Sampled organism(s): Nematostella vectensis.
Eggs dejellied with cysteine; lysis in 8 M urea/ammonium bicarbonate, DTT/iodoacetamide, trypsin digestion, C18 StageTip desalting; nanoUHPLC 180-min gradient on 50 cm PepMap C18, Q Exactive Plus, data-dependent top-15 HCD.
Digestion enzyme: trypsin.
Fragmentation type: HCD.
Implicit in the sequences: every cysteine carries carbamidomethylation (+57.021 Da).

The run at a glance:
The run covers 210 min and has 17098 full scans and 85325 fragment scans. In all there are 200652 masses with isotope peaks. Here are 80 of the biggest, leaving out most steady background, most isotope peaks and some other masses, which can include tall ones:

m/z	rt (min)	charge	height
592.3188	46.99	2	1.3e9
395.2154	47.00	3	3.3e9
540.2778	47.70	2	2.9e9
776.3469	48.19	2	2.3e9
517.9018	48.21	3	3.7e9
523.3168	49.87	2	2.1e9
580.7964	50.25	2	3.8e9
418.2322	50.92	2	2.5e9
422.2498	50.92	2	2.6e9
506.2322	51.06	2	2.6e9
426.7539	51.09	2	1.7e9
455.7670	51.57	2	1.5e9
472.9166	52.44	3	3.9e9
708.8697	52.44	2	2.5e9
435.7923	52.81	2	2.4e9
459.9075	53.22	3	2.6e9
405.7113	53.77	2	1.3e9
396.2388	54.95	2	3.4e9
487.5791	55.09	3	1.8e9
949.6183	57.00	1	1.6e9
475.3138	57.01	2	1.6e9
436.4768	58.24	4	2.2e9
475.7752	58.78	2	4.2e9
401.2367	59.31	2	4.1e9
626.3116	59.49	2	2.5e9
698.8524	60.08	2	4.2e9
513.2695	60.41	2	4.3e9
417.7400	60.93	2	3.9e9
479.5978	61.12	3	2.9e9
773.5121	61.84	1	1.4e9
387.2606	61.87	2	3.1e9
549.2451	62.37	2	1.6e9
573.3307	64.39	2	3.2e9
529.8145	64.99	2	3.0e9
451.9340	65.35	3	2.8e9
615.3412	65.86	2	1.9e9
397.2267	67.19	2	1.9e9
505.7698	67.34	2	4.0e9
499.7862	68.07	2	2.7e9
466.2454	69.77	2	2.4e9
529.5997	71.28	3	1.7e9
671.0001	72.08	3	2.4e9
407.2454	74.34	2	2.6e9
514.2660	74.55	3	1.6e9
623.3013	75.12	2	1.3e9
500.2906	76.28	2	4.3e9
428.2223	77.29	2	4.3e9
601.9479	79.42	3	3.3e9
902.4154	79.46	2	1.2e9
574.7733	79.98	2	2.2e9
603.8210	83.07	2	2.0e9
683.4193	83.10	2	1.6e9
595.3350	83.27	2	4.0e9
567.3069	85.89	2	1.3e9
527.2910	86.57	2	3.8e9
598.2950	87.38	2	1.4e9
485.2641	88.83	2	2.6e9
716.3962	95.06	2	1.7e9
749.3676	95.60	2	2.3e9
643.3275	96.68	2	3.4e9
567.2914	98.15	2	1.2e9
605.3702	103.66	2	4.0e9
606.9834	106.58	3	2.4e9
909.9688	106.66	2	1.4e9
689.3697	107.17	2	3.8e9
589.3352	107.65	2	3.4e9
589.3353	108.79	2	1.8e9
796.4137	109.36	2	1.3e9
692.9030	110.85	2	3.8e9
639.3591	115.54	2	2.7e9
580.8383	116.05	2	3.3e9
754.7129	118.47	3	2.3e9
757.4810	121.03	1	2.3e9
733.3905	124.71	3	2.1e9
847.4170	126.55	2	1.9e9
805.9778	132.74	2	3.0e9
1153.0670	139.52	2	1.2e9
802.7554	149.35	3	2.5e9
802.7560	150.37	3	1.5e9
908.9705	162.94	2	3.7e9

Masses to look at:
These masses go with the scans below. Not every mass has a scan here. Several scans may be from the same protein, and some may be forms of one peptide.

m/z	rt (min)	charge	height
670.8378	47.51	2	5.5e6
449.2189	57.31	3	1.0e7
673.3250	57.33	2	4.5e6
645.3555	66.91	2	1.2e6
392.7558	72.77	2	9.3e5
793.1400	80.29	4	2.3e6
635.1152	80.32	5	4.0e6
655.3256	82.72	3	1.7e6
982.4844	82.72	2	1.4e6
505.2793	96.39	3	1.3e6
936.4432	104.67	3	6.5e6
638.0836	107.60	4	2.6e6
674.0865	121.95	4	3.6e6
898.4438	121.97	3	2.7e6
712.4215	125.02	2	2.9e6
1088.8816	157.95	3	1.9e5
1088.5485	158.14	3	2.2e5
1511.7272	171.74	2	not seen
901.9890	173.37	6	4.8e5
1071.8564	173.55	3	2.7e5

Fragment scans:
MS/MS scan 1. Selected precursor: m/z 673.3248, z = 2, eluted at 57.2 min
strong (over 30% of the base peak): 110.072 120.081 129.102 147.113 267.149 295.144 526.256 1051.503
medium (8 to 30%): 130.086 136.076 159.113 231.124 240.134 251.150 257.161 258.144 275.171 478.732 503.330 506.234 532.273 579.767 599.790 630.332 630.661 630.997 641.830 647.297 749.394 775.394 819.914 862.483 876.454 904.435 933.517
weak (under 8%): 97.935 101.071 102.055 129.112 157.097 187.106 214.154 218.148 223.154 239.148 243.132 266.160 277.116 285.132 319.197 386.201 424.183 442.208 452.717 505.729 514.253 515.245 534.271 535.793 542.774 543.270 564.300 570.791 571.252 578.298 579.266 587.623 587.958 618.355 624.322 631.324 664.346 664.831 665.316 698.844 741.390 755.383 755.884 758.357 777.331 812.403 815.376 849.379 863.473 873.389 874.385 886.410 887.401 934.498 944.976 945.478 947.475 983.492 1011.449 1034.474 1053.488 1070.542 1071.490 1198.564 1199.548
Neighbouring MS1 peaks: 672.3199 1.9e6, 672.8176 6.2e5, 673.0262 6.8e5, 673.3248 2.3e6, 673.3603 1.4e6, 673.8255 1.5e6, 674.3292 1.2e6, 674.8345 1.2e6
Sequences that fit:
1. FFFEKDQEQK 99%
Peak labels: 147.113 [y(1)] | 275.171 [y(2)] | 532.273 [y(4)] | 647.297 [y(5)] | 775.394 [y(6)] | 904.435 [y(7)] | 452.717 [y(7)++] | 1051.503 [y(8)] | 526.256 [y(8)++] | 1198.564 [y(9)] | 599.790 [y(9)++] | 295.144 [b(2)] | 442.208 [b(3)] | 571.252 [b(4)] | 129.102 [y(1)-H2O] | 130.086 [y(1)-NH3] | 257.161 [y(2)-H2O] | 258.144 [y(2)-NH3] | 386.201 [y(3)-H2O] | 515.245 [y(4)-NH3] | 887.401 [y(7)-NH3] | 1034.474 [y(8)-NH3] | 267.149 [a(2)] | 277.116 [int(FE)] | 424.183 [int(FFE)] | 101.071 [Imm-Q] | 102.055 [Imm-E] | 120.081 [Imm-F]

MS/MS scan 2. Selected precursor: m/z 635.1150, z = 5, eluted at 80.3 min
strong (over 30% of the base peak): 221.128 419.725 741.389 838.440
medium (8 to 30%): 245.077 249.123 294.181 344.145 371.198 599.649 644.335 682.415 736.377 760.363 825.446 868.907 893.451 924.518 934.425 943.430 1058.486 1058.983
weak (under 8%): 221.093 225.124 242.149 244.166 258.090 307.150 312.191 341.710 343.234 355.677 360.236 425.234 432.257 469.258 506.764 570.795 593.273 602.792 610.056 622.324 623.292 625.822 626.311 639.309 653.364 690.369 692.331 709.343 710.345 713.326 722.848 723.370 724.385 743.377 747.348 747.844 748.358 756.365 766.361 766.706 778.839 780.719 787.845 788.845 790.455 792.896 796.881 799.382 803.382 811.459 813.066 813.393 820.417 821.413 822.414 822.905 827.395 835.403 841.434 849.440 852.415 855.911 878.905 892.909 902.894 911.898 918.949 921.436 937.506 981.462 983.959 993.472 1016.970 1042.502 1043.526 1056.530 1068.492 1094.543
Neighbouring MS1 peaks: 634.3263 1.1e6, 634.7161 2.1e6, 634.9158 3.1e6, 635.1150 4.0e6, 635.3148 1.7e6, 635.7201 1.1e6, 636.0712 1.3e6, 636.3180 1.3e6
Sequences that fit:
1. TFMGSVSEYCIHHATTPITVVPPPDREK via the M+2 peak 90%
Peak labels: 432.257 [y(3)] | 644.335 [y(5)] | 741.389 [y(6)] | 371.198 [y(6)++] | 838.440 [y(7)] | 419.725 [y(7)++] | 937.506 [y(8)] | 469.258 [y(8)++] | 249.123 [b(2)] | 623.292 [b(6)] | 911.898 [b(16)++] | 1016.970 [b(18)++] | 821.413 [y(7)-NH3] | 902.894 [b(16)-H2O++] | 1058.486 [b(19)-H2O++] | 221.128 [a(2)] | 294.181 [int(VPP)] | 312.191 [int(TPI)] | 822.414 [y(7)-NH3 M+1] | 1058.983 [b(19)-H2O++ M+1]

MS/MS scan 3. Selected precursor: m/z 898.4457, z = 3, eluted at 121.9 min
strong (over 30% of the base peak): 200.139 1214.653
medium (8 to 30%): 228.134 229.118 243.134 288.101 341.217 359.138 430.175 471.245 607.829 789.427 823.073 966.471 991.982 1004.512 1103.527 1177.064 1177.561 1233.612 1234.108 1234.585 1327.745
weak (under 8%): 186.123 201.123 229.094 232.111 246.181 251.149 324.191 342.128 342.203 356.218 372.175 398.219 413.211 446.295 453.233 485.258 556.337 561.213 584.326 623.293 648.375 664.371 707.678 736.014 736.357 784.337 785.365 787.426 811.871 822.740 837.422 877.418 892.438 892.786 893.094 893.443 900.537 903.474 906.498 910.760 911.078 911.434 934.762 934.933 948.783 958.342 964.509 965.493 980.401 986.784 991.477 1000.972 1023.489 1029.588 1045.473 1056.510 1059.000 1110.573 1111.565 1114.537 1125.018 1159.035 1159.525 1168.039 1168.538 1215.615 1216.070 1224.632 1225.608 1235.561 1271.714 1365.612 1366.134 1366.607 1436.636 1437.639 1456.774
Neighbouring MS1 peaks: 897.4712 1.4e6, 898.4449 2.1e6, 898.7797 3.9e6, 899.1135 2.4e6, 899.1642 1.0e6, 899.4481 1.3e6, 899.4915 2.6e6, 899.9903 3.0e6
Sequences that fit:
1. NILFSHLDENERSDIFDAMSLVK 99%
Peak labels: 246.181 [y(2)] | 446.295 [y(4)] | 648.375 [y(6)] | 1225.608 [y(11)] | 877.418 [y(15)++] | 934.933 [y(16)++] | 991.477 [y(17)++] | 1103.527 [y(19)++] | 1177.064 [y(20)++] | 1233.612 [y(21)++] | 822.740 [y(21)+++] | 228.134 [b(2)] | 341.217 [b(3)] | 892.438 [b(15)++] | 1023.489 [b(17)++] | 1059.000 [b(18)++] | 1168.039 [b(20)++] | 893.443 [y(8)-NH3] | 1168.538 [y(20)-NH3++] | 324.191 [b(3)-NH3] | 1159.035 [b(20)-H2O++] | 1159.525 [b(20)-NH3++] | 1216.070 [b(21)-NH3++] | 200.139 [a(2)] | 892.786 [prec-NH3+++] | 823.073 [y(21)+++ M+1] | 991.982 [y(17)++ M+1] | 1177.561 [y(20)++ M+1] | 1234.108 [y(21)++ M+1]

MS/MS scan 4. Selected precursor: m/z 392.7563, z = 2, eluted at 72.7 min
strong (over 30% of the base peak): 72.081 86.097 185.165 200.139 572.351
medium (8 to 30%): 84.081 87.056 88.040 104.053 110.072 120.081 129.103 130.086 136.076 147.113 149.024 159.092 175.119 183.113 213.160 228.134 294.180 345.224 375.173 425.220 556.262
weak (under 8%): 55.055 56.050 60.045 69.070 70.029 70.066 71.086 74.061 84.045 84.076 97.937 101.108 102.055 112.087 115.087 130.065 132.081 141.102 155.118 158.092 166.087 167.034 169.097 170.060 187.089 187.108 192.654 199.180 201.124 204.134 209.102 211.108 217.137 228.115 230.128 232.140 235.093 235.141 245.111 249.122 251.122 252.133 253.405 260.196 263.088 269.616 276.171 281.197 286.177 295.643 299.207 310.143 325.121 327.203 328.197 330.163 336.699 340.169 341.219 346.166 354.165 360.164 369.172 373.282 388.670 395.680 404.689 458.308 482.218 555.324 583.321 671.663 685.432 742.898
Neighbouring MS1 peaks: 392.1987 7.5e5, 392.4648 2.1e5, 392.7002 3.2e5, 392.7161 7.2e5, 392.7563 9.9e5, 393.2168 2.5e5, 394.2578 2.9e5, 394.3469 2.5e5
Sequences that fit:
1. VLNILGR 99%
Peak labels: 175.119 [y(1)] | 232.140 [y(2)] | 345.224 [y(3)] | 458.308 [y(4)] | 572.351 [y(5)] | 685.432 [y(6)] | 213.160 [b(2)] | 327.203 [b(3)] | 158.092 [y(1)-NH3] | 328.197 [y(3)-NH3] | 555.324 [y(5)-NH3] | 185.165 [a(2)] | 299.207 [a(3)] | 341.219 [int(LNI)] | 72.081 [Imm-V] | 86.097 [Imm-L/I] | 87.056 [Imm-N] | 112.087 [Imm-R-NH3]

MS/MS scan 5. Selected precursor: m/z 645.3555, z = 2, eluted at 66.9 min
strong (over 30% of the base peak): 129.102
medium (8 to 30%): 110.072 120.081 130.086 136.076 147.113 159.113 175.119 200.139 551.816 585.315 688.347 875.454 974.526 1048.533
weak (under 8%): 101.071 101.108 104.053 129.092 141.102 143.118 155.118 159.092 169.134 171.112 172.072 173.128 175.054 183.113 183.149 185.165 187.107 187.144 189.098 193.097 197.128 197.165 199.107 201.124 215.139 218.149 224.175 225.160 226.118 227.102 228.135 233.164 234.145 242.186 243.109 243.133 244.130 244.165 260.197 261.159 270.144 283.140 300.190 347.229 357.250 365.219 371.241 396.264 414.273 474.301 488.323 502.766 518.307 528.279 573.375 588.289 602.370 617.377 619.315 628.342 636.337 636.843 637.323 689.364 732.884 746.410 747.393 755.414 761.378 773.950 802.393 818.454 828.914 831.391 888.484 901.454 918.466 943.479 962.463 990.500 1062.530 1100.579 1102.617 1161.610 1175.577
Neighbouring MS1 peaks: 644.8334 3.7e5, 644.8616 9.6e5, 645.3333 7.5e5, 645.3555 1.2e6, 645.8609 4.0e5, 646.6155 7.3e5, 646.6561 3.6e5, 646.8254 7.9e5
Sequences that fit:
1. KLFVNPEDSLK 99%
Peak labels: 147.113 [y(1)] | 260.197 [y(2)] | 347.229 [y(3)] | 688.347 [y(6)] | 802.393 [y(7)] | 901.454 [y(8)] | 1048.533 [y(9)] | 1161.610 [y(10)] | 242.186 [b(2)] | 488.323 [b(4)] | 602.370 [b(5)] | 943.479 [b(8)] | 129.102 [y(1)-H2O] | 130.086 [y(1)-NH3] | 224.175 [b(2)-H2O] | 225.160 [b(2)-NH3] | 371.241 [b(3)-H2O] | 101.108 [a(1)] | 636.843 [prec-NH3++] | 120.081 [Imm-F]

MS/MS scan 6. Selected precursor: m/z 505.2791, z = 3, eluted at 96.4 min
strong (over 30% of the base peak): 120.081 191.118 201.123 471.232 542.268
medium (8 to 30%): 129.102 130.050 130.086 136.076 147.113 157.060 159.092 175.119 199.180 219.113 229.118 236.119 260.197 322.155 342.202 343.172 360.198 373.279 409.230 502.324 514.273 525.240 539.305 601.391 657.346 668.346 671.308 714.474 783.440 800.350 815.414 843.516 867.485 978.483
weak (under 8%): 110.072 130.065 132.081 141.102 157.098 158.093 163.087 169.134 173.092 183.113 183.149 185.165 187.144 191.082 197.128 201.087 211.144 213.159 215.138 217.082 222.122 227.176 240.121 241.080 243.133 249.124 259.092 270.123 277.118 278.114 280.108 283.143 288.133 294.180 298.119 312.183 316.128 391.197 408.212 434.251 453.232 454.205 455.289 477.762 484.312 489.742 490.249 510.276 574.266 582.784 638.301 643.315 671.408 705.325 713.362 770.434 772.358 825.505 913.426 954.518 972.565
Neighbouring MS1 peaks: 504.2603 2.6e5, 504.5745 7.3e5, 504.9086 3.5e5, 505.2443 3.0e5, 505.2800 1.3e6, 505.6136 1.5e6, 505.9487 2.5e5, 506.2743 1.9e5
Sequences that fit:
1. LDGAEADQIIDLLK 90%
Peak labels: 147.113 [y(1)] | 260.197 [y(2)] | 373.279 [y(3)] | 187.144 [y(3)++] | 601.391 [y(5)] | 714.474 [y(6)] | 229.118 [b(2)] | 913.426 [b(9)] | 129.102 [y(1)-H2O] | 130.086 [y(1)-NH3] | 825.505 [y(7)-NH3] | 201.123 [a(2)]

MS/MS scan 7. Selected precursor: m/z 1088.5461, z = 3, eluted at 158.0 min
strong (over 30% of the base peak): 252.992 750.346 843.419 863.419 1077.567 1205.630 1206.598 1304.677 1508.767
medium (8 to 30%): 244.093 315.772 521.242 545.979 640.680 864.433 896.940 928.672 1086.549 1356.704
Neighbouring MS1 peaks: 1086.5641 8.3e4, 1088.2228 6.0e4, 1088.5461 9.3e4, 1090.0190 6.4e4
Sequences that fit:
1. IKSGDVENPENLQDLTGFVQTLLTQMQDK via the M+2 peak 40%
2. IKSGDVENPEN(deam)LQDLTGFVQTLLTQMQDK via the M+1 peak 35%
3. IKSGDVENPENLQ(deam)DLTGFVQTLLTQMQDK via the M+1 peak 15%
Peak labels (best match): 521.242 [y(4)] | 750.346 [y(6)] | 863.419 [y(7)] | 1077.567 [y(9)] | 1205.630 [y(10)] | 1304.677 [y(11)] | 1508.767 [y(13)] | 843.419 [b(8)] | 896.940 [b(17)-H2O++] | 244.093 [int(EN)]

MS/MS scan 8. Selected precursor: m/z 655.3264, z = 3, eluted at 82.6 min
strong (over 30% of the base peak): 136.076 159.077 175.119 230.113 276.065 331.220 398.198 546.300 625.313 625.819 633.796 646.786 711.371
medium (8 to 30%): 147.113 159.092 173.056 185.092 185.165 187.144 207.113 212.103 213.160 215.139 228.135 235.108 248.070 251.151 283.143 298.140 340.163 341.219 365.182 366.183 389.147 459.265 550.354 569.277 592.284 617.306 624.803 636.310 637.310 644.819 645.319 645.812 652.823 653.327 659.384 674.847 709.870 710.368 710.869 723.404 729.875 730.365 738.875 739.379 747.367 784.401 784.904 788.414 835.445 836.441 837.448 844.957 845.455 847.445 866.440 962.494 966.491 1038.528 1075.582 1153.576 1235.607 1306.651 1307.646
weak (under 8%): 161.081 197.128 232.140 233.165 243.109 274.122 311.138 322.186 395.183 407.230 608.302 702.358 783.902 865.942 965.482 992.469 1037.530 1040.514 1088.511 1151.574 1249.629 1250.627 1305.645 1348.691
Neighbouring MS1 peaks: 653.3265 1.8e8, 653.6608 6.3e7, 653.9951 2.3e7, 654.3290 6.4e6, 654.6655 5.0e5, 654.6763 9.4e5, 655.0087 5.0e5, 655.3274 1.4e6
Sequences that fit:
1. DCIVQLCISKPENPYK 99%
Peak labels: 147.113 [y(1)] | 407.230 [y(3)] | 747.367 [y(6)] | 962.494 [y(8)] | 1075.582 [y(9)] | 1235.607 [y(10)] | 1348.691 [y(11)] | 674.847 [y(11)++] | 738.875 [y(12)++] | 788.414 [y(13)++] | 844.957 [y(14)++] | 276.065 [b(2)] | 389.147 [b(3)] | 365.182 [y(6)-H2O++] | 729.875 [y(12)-H2O++] | 730.365 [y(12)-NH3++] | 836.441 [y(14)-NH3++] | 248.070 [a(2)] | 136.076 [Imm-Y] | 739.379 [y(12)++ M+1] | 845.455 [y(14)++ M+1]

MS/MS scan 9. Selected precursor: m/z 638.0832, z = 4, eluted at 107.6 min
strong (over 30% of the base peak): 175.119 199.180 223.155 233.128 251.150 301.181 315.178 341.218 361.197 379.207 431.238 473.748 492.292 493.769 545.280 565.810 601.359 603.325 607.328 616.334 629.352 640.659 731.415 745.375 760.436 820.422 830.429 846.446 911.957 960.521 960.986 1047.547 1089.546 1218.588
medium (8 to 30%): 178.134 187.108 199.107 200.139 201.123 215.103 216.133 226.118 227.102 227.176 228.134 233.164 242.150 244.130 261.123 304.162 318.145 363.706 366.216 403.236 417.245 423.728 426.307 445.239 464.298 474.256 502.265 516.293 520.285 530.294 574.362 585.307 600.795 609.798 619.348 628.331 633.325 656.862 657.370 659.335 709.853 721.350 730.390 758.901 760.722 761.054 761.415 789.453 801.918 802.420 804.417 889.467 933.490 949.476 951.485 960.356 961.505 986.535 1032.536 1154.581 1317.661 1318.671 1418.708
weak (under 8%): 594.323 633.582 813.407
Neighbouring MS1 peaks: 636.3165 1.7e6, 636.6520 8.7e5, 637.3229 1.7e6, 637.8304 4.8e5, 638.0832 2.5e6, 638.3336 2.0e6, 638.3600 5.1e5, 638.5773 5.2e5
Sequences that fit:
1. HIQLHPYGLATVEGWDKWLER via the M+1 peak 99%
Peak labels: 175.119 [y(1)] | 304.162 [y(2)] | 417.245 [y(3)] | 603.325 [y(4)] | 731.415 [y(5)] | 366.216 [y(5)++] | 846.446 [y(6)] | 423.728 [y(6)++] | 1032.536 [y(7)] | 1089.546 [y(8)] | 545.280 [y(8)++] | 1218.588 [y(9)] | 609.798 [y(9)++] | 1317.661 [y(10)] | 659.335 [y(10)++] | 1418.708 [y(11)] | 709.853 [y(11)++] | 745.375 [y(12)++] | 801.918 [y(13)++] | 830.429 [y(14)++] | 911.957 [y(15)++] | 640.659 [y(16)+++] | 804.417 [y(20)+++] | 251.150 [b(2)] | 379.207 [b(3)] | 492.292 [b(4)] | 629.352 [b(5)] | 315.178 [b(5)++] | 363.706 [b(6)++] | 889.467 [b(7)] | 445.239 [b(7)++] | 473.748 [b(8)++] | 530.294 [b(9)++] | 565.810 [b(10)++] | 616.334 [b(11)++] | 730.390 [b(13)++] | 758.901 [b(14)++] | 585.307 [y(4)-H2O] | 600.795 [y(9)-H2O++] | 951.485 [y(16)-H2O++] | 361.197 [b(3)-H2O] | 607.328 [b(11)-H2O++] | 656.862 [b(12)-H2O++] | 223.155 [a(2)] | 464.298 [a(4)] | 601.359 [a(5)] | 633.325 [prec-H2O++++] | 633.582 [prec-NH3++++] | 201.123 [int(TV)] | 216.133 [int(DK-CO)] | 233.128 [int(PY-CO)] | 242.150 [int(IQ)] | 244.130 [int(DK)] | 261.123 [int(PY)] | 318.145 [int(PYG)] | 502.265 [int(PYGLA)] | 802.420 [y(13)++ M+1] | 1318.671 [y(10) M+1]

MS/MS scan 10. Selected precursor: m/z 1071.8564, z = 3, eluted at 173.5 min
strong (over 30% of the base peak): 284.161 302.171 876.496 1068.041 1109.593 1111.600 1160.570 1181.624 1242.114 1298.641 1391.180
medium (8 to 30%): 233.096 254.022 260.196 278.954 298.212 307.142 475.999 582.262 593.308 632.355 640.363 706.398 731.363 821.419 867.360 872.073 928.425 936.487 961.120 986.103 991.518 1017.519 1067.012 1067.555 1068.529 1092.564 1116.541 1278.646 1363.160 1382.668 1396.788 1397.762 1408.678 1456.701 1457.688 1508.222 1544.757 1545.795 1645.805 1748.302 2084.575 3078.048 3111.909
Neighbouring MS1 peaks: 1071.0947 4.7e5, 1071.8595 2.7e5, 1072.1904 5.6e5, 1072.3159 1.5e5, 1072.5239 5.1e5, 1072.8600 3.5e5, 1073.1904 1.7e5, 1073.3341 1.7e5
Sequences that fit:
1. SITMGQLYGEFDLLTHEWTDGILSSMIR 99%
Peak labels: 593.308 [y(5)] | 706.398 [y(6)] | 876.496 [y(8)] | 991.518 [y(9)] | 1092.564 [y(10)] | 1278.646 [y(11)] | 1544.757 [y(13)] | 1645.805 [y(14)] | 936.487 [y(16)++] | 1067.555 [y(18)++] | 1160.570 [y(20)++] | 1242.114 [y(21)++] | 1298.641 [y(22)++] | 1391.180 [y(24)++] | 1456.701 [y(25)++] | 302.171 [b(3)] | 731.363 [b(7)] | 1382.668 [y(24)-NH3++] | 284.161 [b(3)-H2O] | 233.096 [int(TM)]

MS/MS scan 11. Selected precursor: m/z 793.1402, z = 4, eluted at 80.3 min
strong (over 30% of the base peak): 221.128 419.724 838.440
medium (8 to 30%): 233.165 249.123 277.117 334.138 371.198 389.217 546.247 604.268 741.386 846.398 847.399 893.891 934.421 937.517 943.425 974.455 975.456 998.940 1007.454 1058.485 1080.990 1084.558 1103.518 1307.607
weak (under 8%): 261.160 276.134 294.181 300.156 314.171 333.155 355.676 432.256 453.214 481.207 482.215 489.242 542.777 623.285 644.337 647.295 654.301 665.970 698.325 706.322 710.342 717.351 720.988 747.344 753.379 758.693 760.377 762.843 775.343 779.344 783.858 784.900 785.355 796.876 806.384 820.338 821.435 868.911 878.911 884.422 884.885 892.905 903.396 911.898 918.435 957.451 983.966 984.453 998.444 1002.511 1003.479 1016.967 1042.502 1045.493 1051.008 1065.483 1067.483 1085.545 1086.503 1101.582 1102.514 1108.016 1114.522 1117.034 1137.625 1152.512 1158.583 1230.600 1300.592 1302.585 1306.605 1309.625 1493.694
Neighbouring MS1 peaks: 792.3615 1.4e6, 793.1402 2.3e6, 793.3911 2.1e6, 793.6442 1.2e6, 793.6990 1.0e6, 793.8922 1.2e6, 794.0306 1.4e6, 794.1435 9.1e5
Sequences that fit:
1. TFMGSVSEYCIHHATTPITVVPPPDREK 90%
Peak labels: 432.256 [y(3)] | 644.337 [y(5)] | 741.386 [y(6)] | 371.198 [y(6)++] | 838.440 [y(7)] | 419.724 [y(7)++] | 937.517 [y(8)] | 1137.625 [y(10)] | 1084.558 [y(19)++] | 249.123 [b(2)] | 623.285 [b(6)] | 911.898 [b(16)++] | 1016.967 [b(18)++] | 1067.483 [b(19)++] | 1117.034 [b(20)++] | 1058.485 [b(19)-H2O++] | 1108.016 [b(20)-H2O++] | 221.128 [a(2)] | 294.181 [int(VPP)] | 300.156 [int(TTP)]

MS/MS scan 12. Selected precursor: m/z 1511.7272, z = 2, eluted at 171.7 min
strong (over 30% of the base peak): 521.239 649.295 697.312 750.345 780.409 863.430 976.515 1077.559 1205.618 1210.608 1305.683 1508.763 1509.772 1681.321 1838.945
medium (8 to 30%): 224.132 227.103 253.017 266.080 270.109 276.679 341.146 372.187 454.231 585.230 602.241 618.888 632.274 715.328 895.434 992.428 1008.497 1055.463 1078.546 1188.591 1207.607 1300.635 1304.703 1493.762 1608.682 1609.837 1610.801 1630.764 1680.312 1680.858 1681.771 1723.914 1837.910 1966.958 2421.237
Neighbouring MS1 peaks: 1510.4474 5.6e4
Sequences that fit:
1. SGDVENPENLQ(deam)DLTGFVQTLLTQMQDK via the M+1 peak 70%
2. SGDVENPENLQDLTGFVQTLLTQMQDK via the M+2 peak 15%
Peak labels (best match): 521.239 [y(4)] | 649.295 [y(5)] | 750.345 [y(6)] | 863.430 [y(7)] | 976.515 [y(8)] | 1077.559 [y(9)] | 1205.618 [y(10)] | 1304.703 [y(11)] | 1508.763 [y(13)] | 1609.837 [y(14)] | 1837.910 [y(16)] | 1966.958 [y(17)] | 1210.608 [y(21)++] | 602.241 [b(6)] | 1055.463 [b(10)] | 372.187 [y(3)-H2O] | 632.274 [y(5)-NH3] | 1188.591 [y(10)-NH3] | 341.146 [b(4)-H2O] | 227.103 [int(PE)] | 454.231 [int(PENL)] | 1509.772 [y(13) M+1]

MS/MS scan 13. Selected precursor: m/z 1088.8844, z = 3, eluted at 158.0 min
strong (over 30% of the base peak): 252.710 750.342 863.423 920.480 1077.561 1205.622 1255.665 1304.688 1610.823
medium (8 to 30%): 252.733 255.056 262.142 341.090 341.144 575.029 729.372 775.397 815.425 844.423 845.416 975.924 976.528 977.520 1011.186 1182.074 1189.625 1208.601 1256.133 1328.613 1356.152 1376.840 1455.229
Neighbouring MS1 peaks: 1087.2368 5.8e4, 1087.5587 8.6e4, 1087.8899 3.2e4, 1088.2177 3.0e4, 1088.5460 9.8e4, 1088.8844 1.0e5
Sequences that fit:
1. IKSGDVENPENLQDLTGFVQTLLTQMQDK via the M+3 peak 85%
Peak labels: 262.142 [y(2)] | 750.342 [y(6)] | 863.423 [y(7)] | 976.528 [y(8)] | 1077.561 [y(9)] | 1205.622 [y(10)] | 1304.688 [y(11)] | 729.372 [b(7)] | 845.416 [y(7)-H2O] | 341.144 [int(ENP)]

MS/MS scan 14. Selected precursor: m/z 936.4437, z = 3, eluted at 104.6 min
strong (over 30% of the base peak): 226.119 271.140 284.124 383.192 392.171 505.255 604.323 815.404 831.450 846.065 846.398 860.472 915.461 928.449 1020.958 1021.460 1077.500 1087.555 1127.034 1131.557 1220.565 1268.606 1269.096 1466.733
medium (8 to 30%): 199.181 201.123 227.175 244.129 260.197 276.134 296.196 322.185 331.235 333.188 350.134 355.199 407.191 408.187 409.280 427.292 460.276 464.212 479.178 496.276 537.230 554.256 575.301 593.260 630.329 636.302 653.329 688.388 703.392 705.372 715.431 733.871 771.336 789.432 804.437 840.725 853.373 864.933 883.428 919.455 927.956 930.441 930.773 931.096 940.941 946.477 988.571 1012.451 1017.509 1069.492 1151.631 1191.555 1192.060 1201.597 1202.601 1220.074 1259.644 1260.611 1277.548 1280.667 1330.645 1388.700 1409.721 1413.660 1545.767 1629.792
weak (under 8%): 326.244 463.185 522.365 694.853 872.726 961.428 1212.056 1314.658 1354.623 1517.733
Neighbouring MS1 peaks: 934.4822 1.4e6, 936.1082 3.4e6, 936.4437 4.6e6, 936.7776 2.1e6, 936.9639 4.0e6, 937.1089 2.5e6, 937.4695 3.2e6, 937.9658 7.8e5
Sequences that fit:
1. VGNPGEVICDFTEEKNADQVVLGCR via the M+1 peak 99%
Peak labels: 392.171 [y(3)] | 505.255 [y(4)] | 604.323 [y(5)] | 703.392 [y(6)] | 831.450 [y(7)] | 946.477 [y(8)] | 1017.509 [y(9)] | 1131.557 [y(10)] | 1259.644 [y(11)] | 630.329 [y(11)++] | 1388.700 [y(12)] | 694.853 [y(12)++] | 1517.733 [y(13)] | 883.428 [y(15)++] | 940.941 [y(16)++] | 1020.958 [y(17)++] | 1077.500 [y(18)++] | 1127.034 [y(19)++] | 1191.555 [y(20)++] | 1220.074 [y(21)++] | 846.065 [y(22)+++] | 271.140 [b(3)] | 554.256 [b(6)] | 653.329 [b(7)] | 1012.451 [y(17)-NH3++] | 408.187 [b(5)-NH3] | 537.230 [b(6)-NH3] | 636.302 [b(7)-NH3] | 930.441 [prec-NH3+++] | 284.124 [int(PGE)] | 383.192 [int(PGEV)] | 496.276 [int(PGEVI)] | 846.398 [y(22)+++ M+1] | 930.773 [prec-NH3+++ M+1] | 1021.460 [y(17)++ M+1] | 1192.060 [y(20)++ M+1] | 1220.565 [y(21)++ M+1]

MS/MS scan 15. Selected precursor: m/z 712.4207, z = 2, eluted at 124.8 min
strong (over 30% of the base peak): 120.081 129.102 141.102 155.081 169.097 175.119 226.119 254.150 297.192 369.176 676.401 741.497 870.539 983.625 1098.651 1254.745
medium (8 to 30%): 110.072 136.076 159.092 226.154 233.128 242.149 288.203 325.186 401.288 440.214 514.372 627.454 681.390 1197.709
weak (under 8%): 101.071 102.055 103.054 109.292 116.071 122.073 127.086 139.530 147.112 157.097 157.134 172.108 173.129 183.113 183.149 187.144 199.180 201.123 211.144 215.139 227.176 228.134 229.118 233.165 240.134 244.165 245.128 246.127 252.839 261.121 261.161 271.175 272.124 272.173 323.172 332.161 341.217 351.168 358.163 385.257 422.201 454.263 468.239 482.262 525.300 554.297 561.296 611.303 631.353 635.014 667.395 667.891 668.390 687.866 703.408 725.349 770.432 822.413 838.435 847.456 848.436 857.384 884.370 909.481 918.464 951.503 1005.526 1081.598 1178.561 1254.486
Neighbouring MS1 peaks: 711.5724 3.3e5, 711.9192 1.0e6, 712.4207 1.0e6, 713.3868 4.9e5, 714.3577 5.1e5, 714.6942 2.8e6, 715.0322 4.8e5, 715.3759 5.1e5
Sequences that fit: no confident match

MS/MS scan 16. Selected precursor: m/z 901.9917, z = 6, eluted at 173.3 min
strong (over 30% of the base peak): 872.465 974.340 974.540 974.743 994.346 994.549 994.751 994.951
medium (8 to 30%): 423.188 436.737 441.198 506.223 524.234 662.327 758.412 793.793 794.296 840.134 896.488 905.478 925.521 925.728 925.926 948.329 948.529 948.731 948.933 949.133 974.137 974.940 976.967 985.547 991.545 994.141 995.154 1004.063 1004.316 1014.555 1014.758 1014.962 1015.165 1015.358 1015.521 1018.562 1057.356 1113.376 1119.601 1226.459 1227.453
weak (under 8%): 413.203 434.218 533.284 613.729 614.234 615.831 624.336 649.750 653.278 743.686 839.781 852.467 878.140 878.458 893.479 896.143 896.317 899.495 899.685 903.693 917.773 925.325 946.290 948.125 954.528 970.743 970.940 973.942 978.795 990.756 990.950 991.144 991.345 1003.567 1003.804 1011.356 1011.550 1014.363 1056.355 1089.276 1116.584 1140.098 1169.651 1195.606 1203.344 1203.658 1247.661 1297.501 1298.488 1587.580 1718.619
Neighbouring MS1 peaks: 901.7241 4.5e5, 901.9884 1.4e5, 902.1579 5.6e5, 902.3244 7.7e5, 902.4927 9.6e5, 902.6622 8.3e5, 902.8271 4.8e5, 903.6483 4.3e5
Sequences that fit: unknown

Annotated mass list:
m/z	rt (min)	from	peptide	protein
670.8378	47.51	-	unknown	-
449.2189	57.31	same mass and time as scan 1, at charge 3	FFFEKDQEQK	glutathione transferase (A7RT47)
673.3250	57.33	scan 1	FFFEKDQEQK	glutathione transferase (A7RT47)
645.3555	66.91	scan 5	KLFVNPEDSLK	AAA+ ATPase domain-containing protein (A7S1M1)
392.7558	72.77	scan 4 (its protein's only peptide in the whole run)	VLNILGR	DED domain-containing protein (A7SNU7) (rests on one peptide)
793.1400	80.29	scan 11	TFMGSVSEYCIHHATTPITVVPPPDREK	UspA domain-containing protein (A7SNQ5)
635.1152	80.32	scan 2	TFMGSVSEYCIHHATTPITVVPPPDREK via the M+2 peak	UspA domain-containing protein (A7SNQ5)
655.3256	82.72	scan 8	DCIVQLCISKPENPYK	Cyclic nucleotide-binding domain-containing protein (A7RJW7)
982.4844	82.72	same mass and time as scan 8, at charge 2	DCIVQLCISKPENPYK	Cyclic nucleotide-binding domain-containing protein (A7RJW7)
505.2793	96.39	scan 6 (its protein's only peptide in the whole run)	LDGAEADQIIDLLK	EF-hand domain-containing protein (A7SFH0) (rests on one peptide)
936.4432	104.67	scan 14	VGNPGEVICDFTEEKNADQVVLGCR via the M+1 peak	UspA domain-containing protein (A7SNQ5)
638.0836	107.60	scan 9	HIQLHPYGLATVEGWDKWLER via the M+1 peak	UspA domain-containing protein (A7SNQ5)
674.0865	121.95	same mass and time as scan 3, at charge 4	NILFSHLDENERSDIFDAMSLVK	Cyclic nucleotide-binding domain-containing protein (A7RJW7)
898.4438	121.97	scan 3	NILFSHLDENERSDIFDAMSLVK	Cyclic nucleotide-binding domain-containing protein (A7RJW7)
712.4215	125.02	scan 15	unknown	-
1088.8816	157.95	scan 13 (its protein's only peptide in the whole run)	IKSGDVENPENLQDLTGFVQTLLTQMQDK via the M+3 peak	Heat shock factor-binding protein 1 (A7SJY7) (rests on one peptide)
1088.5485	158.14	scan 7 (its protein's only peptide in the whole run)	IKSGDVENPENLQDLTGFVQTLLTQMQDK via the M+2 peak (uncertain)	Heat shock factor-binding protein 1 (A7SJY7) (rests on one peptide)
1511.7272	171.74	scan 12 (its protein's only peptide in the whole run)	SGDVENPENLQ(deam)DLTGFVQTLLTQMQDK via the M+1 peak (uncertain)	Heat shock factor-binding protein 1 (A7SJY7) (rests on one peptide)
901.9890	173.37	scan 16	unknown	-
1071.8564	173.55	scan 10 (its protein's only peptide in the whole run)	SITMGQLYGEFDLLTHEWTDGILSSMIR	Dynein heavy chain 1, axonemal (A7S0X9) (rests on one peptide)

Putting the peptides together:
- Scans 2, 9, 11 and 14: 3 peptides of UspA domain-containing protein (NEMVEDRAFT_v1g237392, A7SNQ5). These scans cover residues 50-70, 99-123 and 131-158 of its 169 residues.
- Scans 3 and 8: 2 peptides of Cyclic nucleotide-binding domain-containing protein (NEMVEDRAFT_v1g83866, A7RJW7). These scans cover residues 32-47 and 128-150 of its 375 residues.
- Scans 7, 12 and 13: 2 peptides of Heat shock factor-binding protein 1 (NEMVEDRAFT_v1g237320, A7SJY7). These scans cover residues 6-34 of its 74 residues.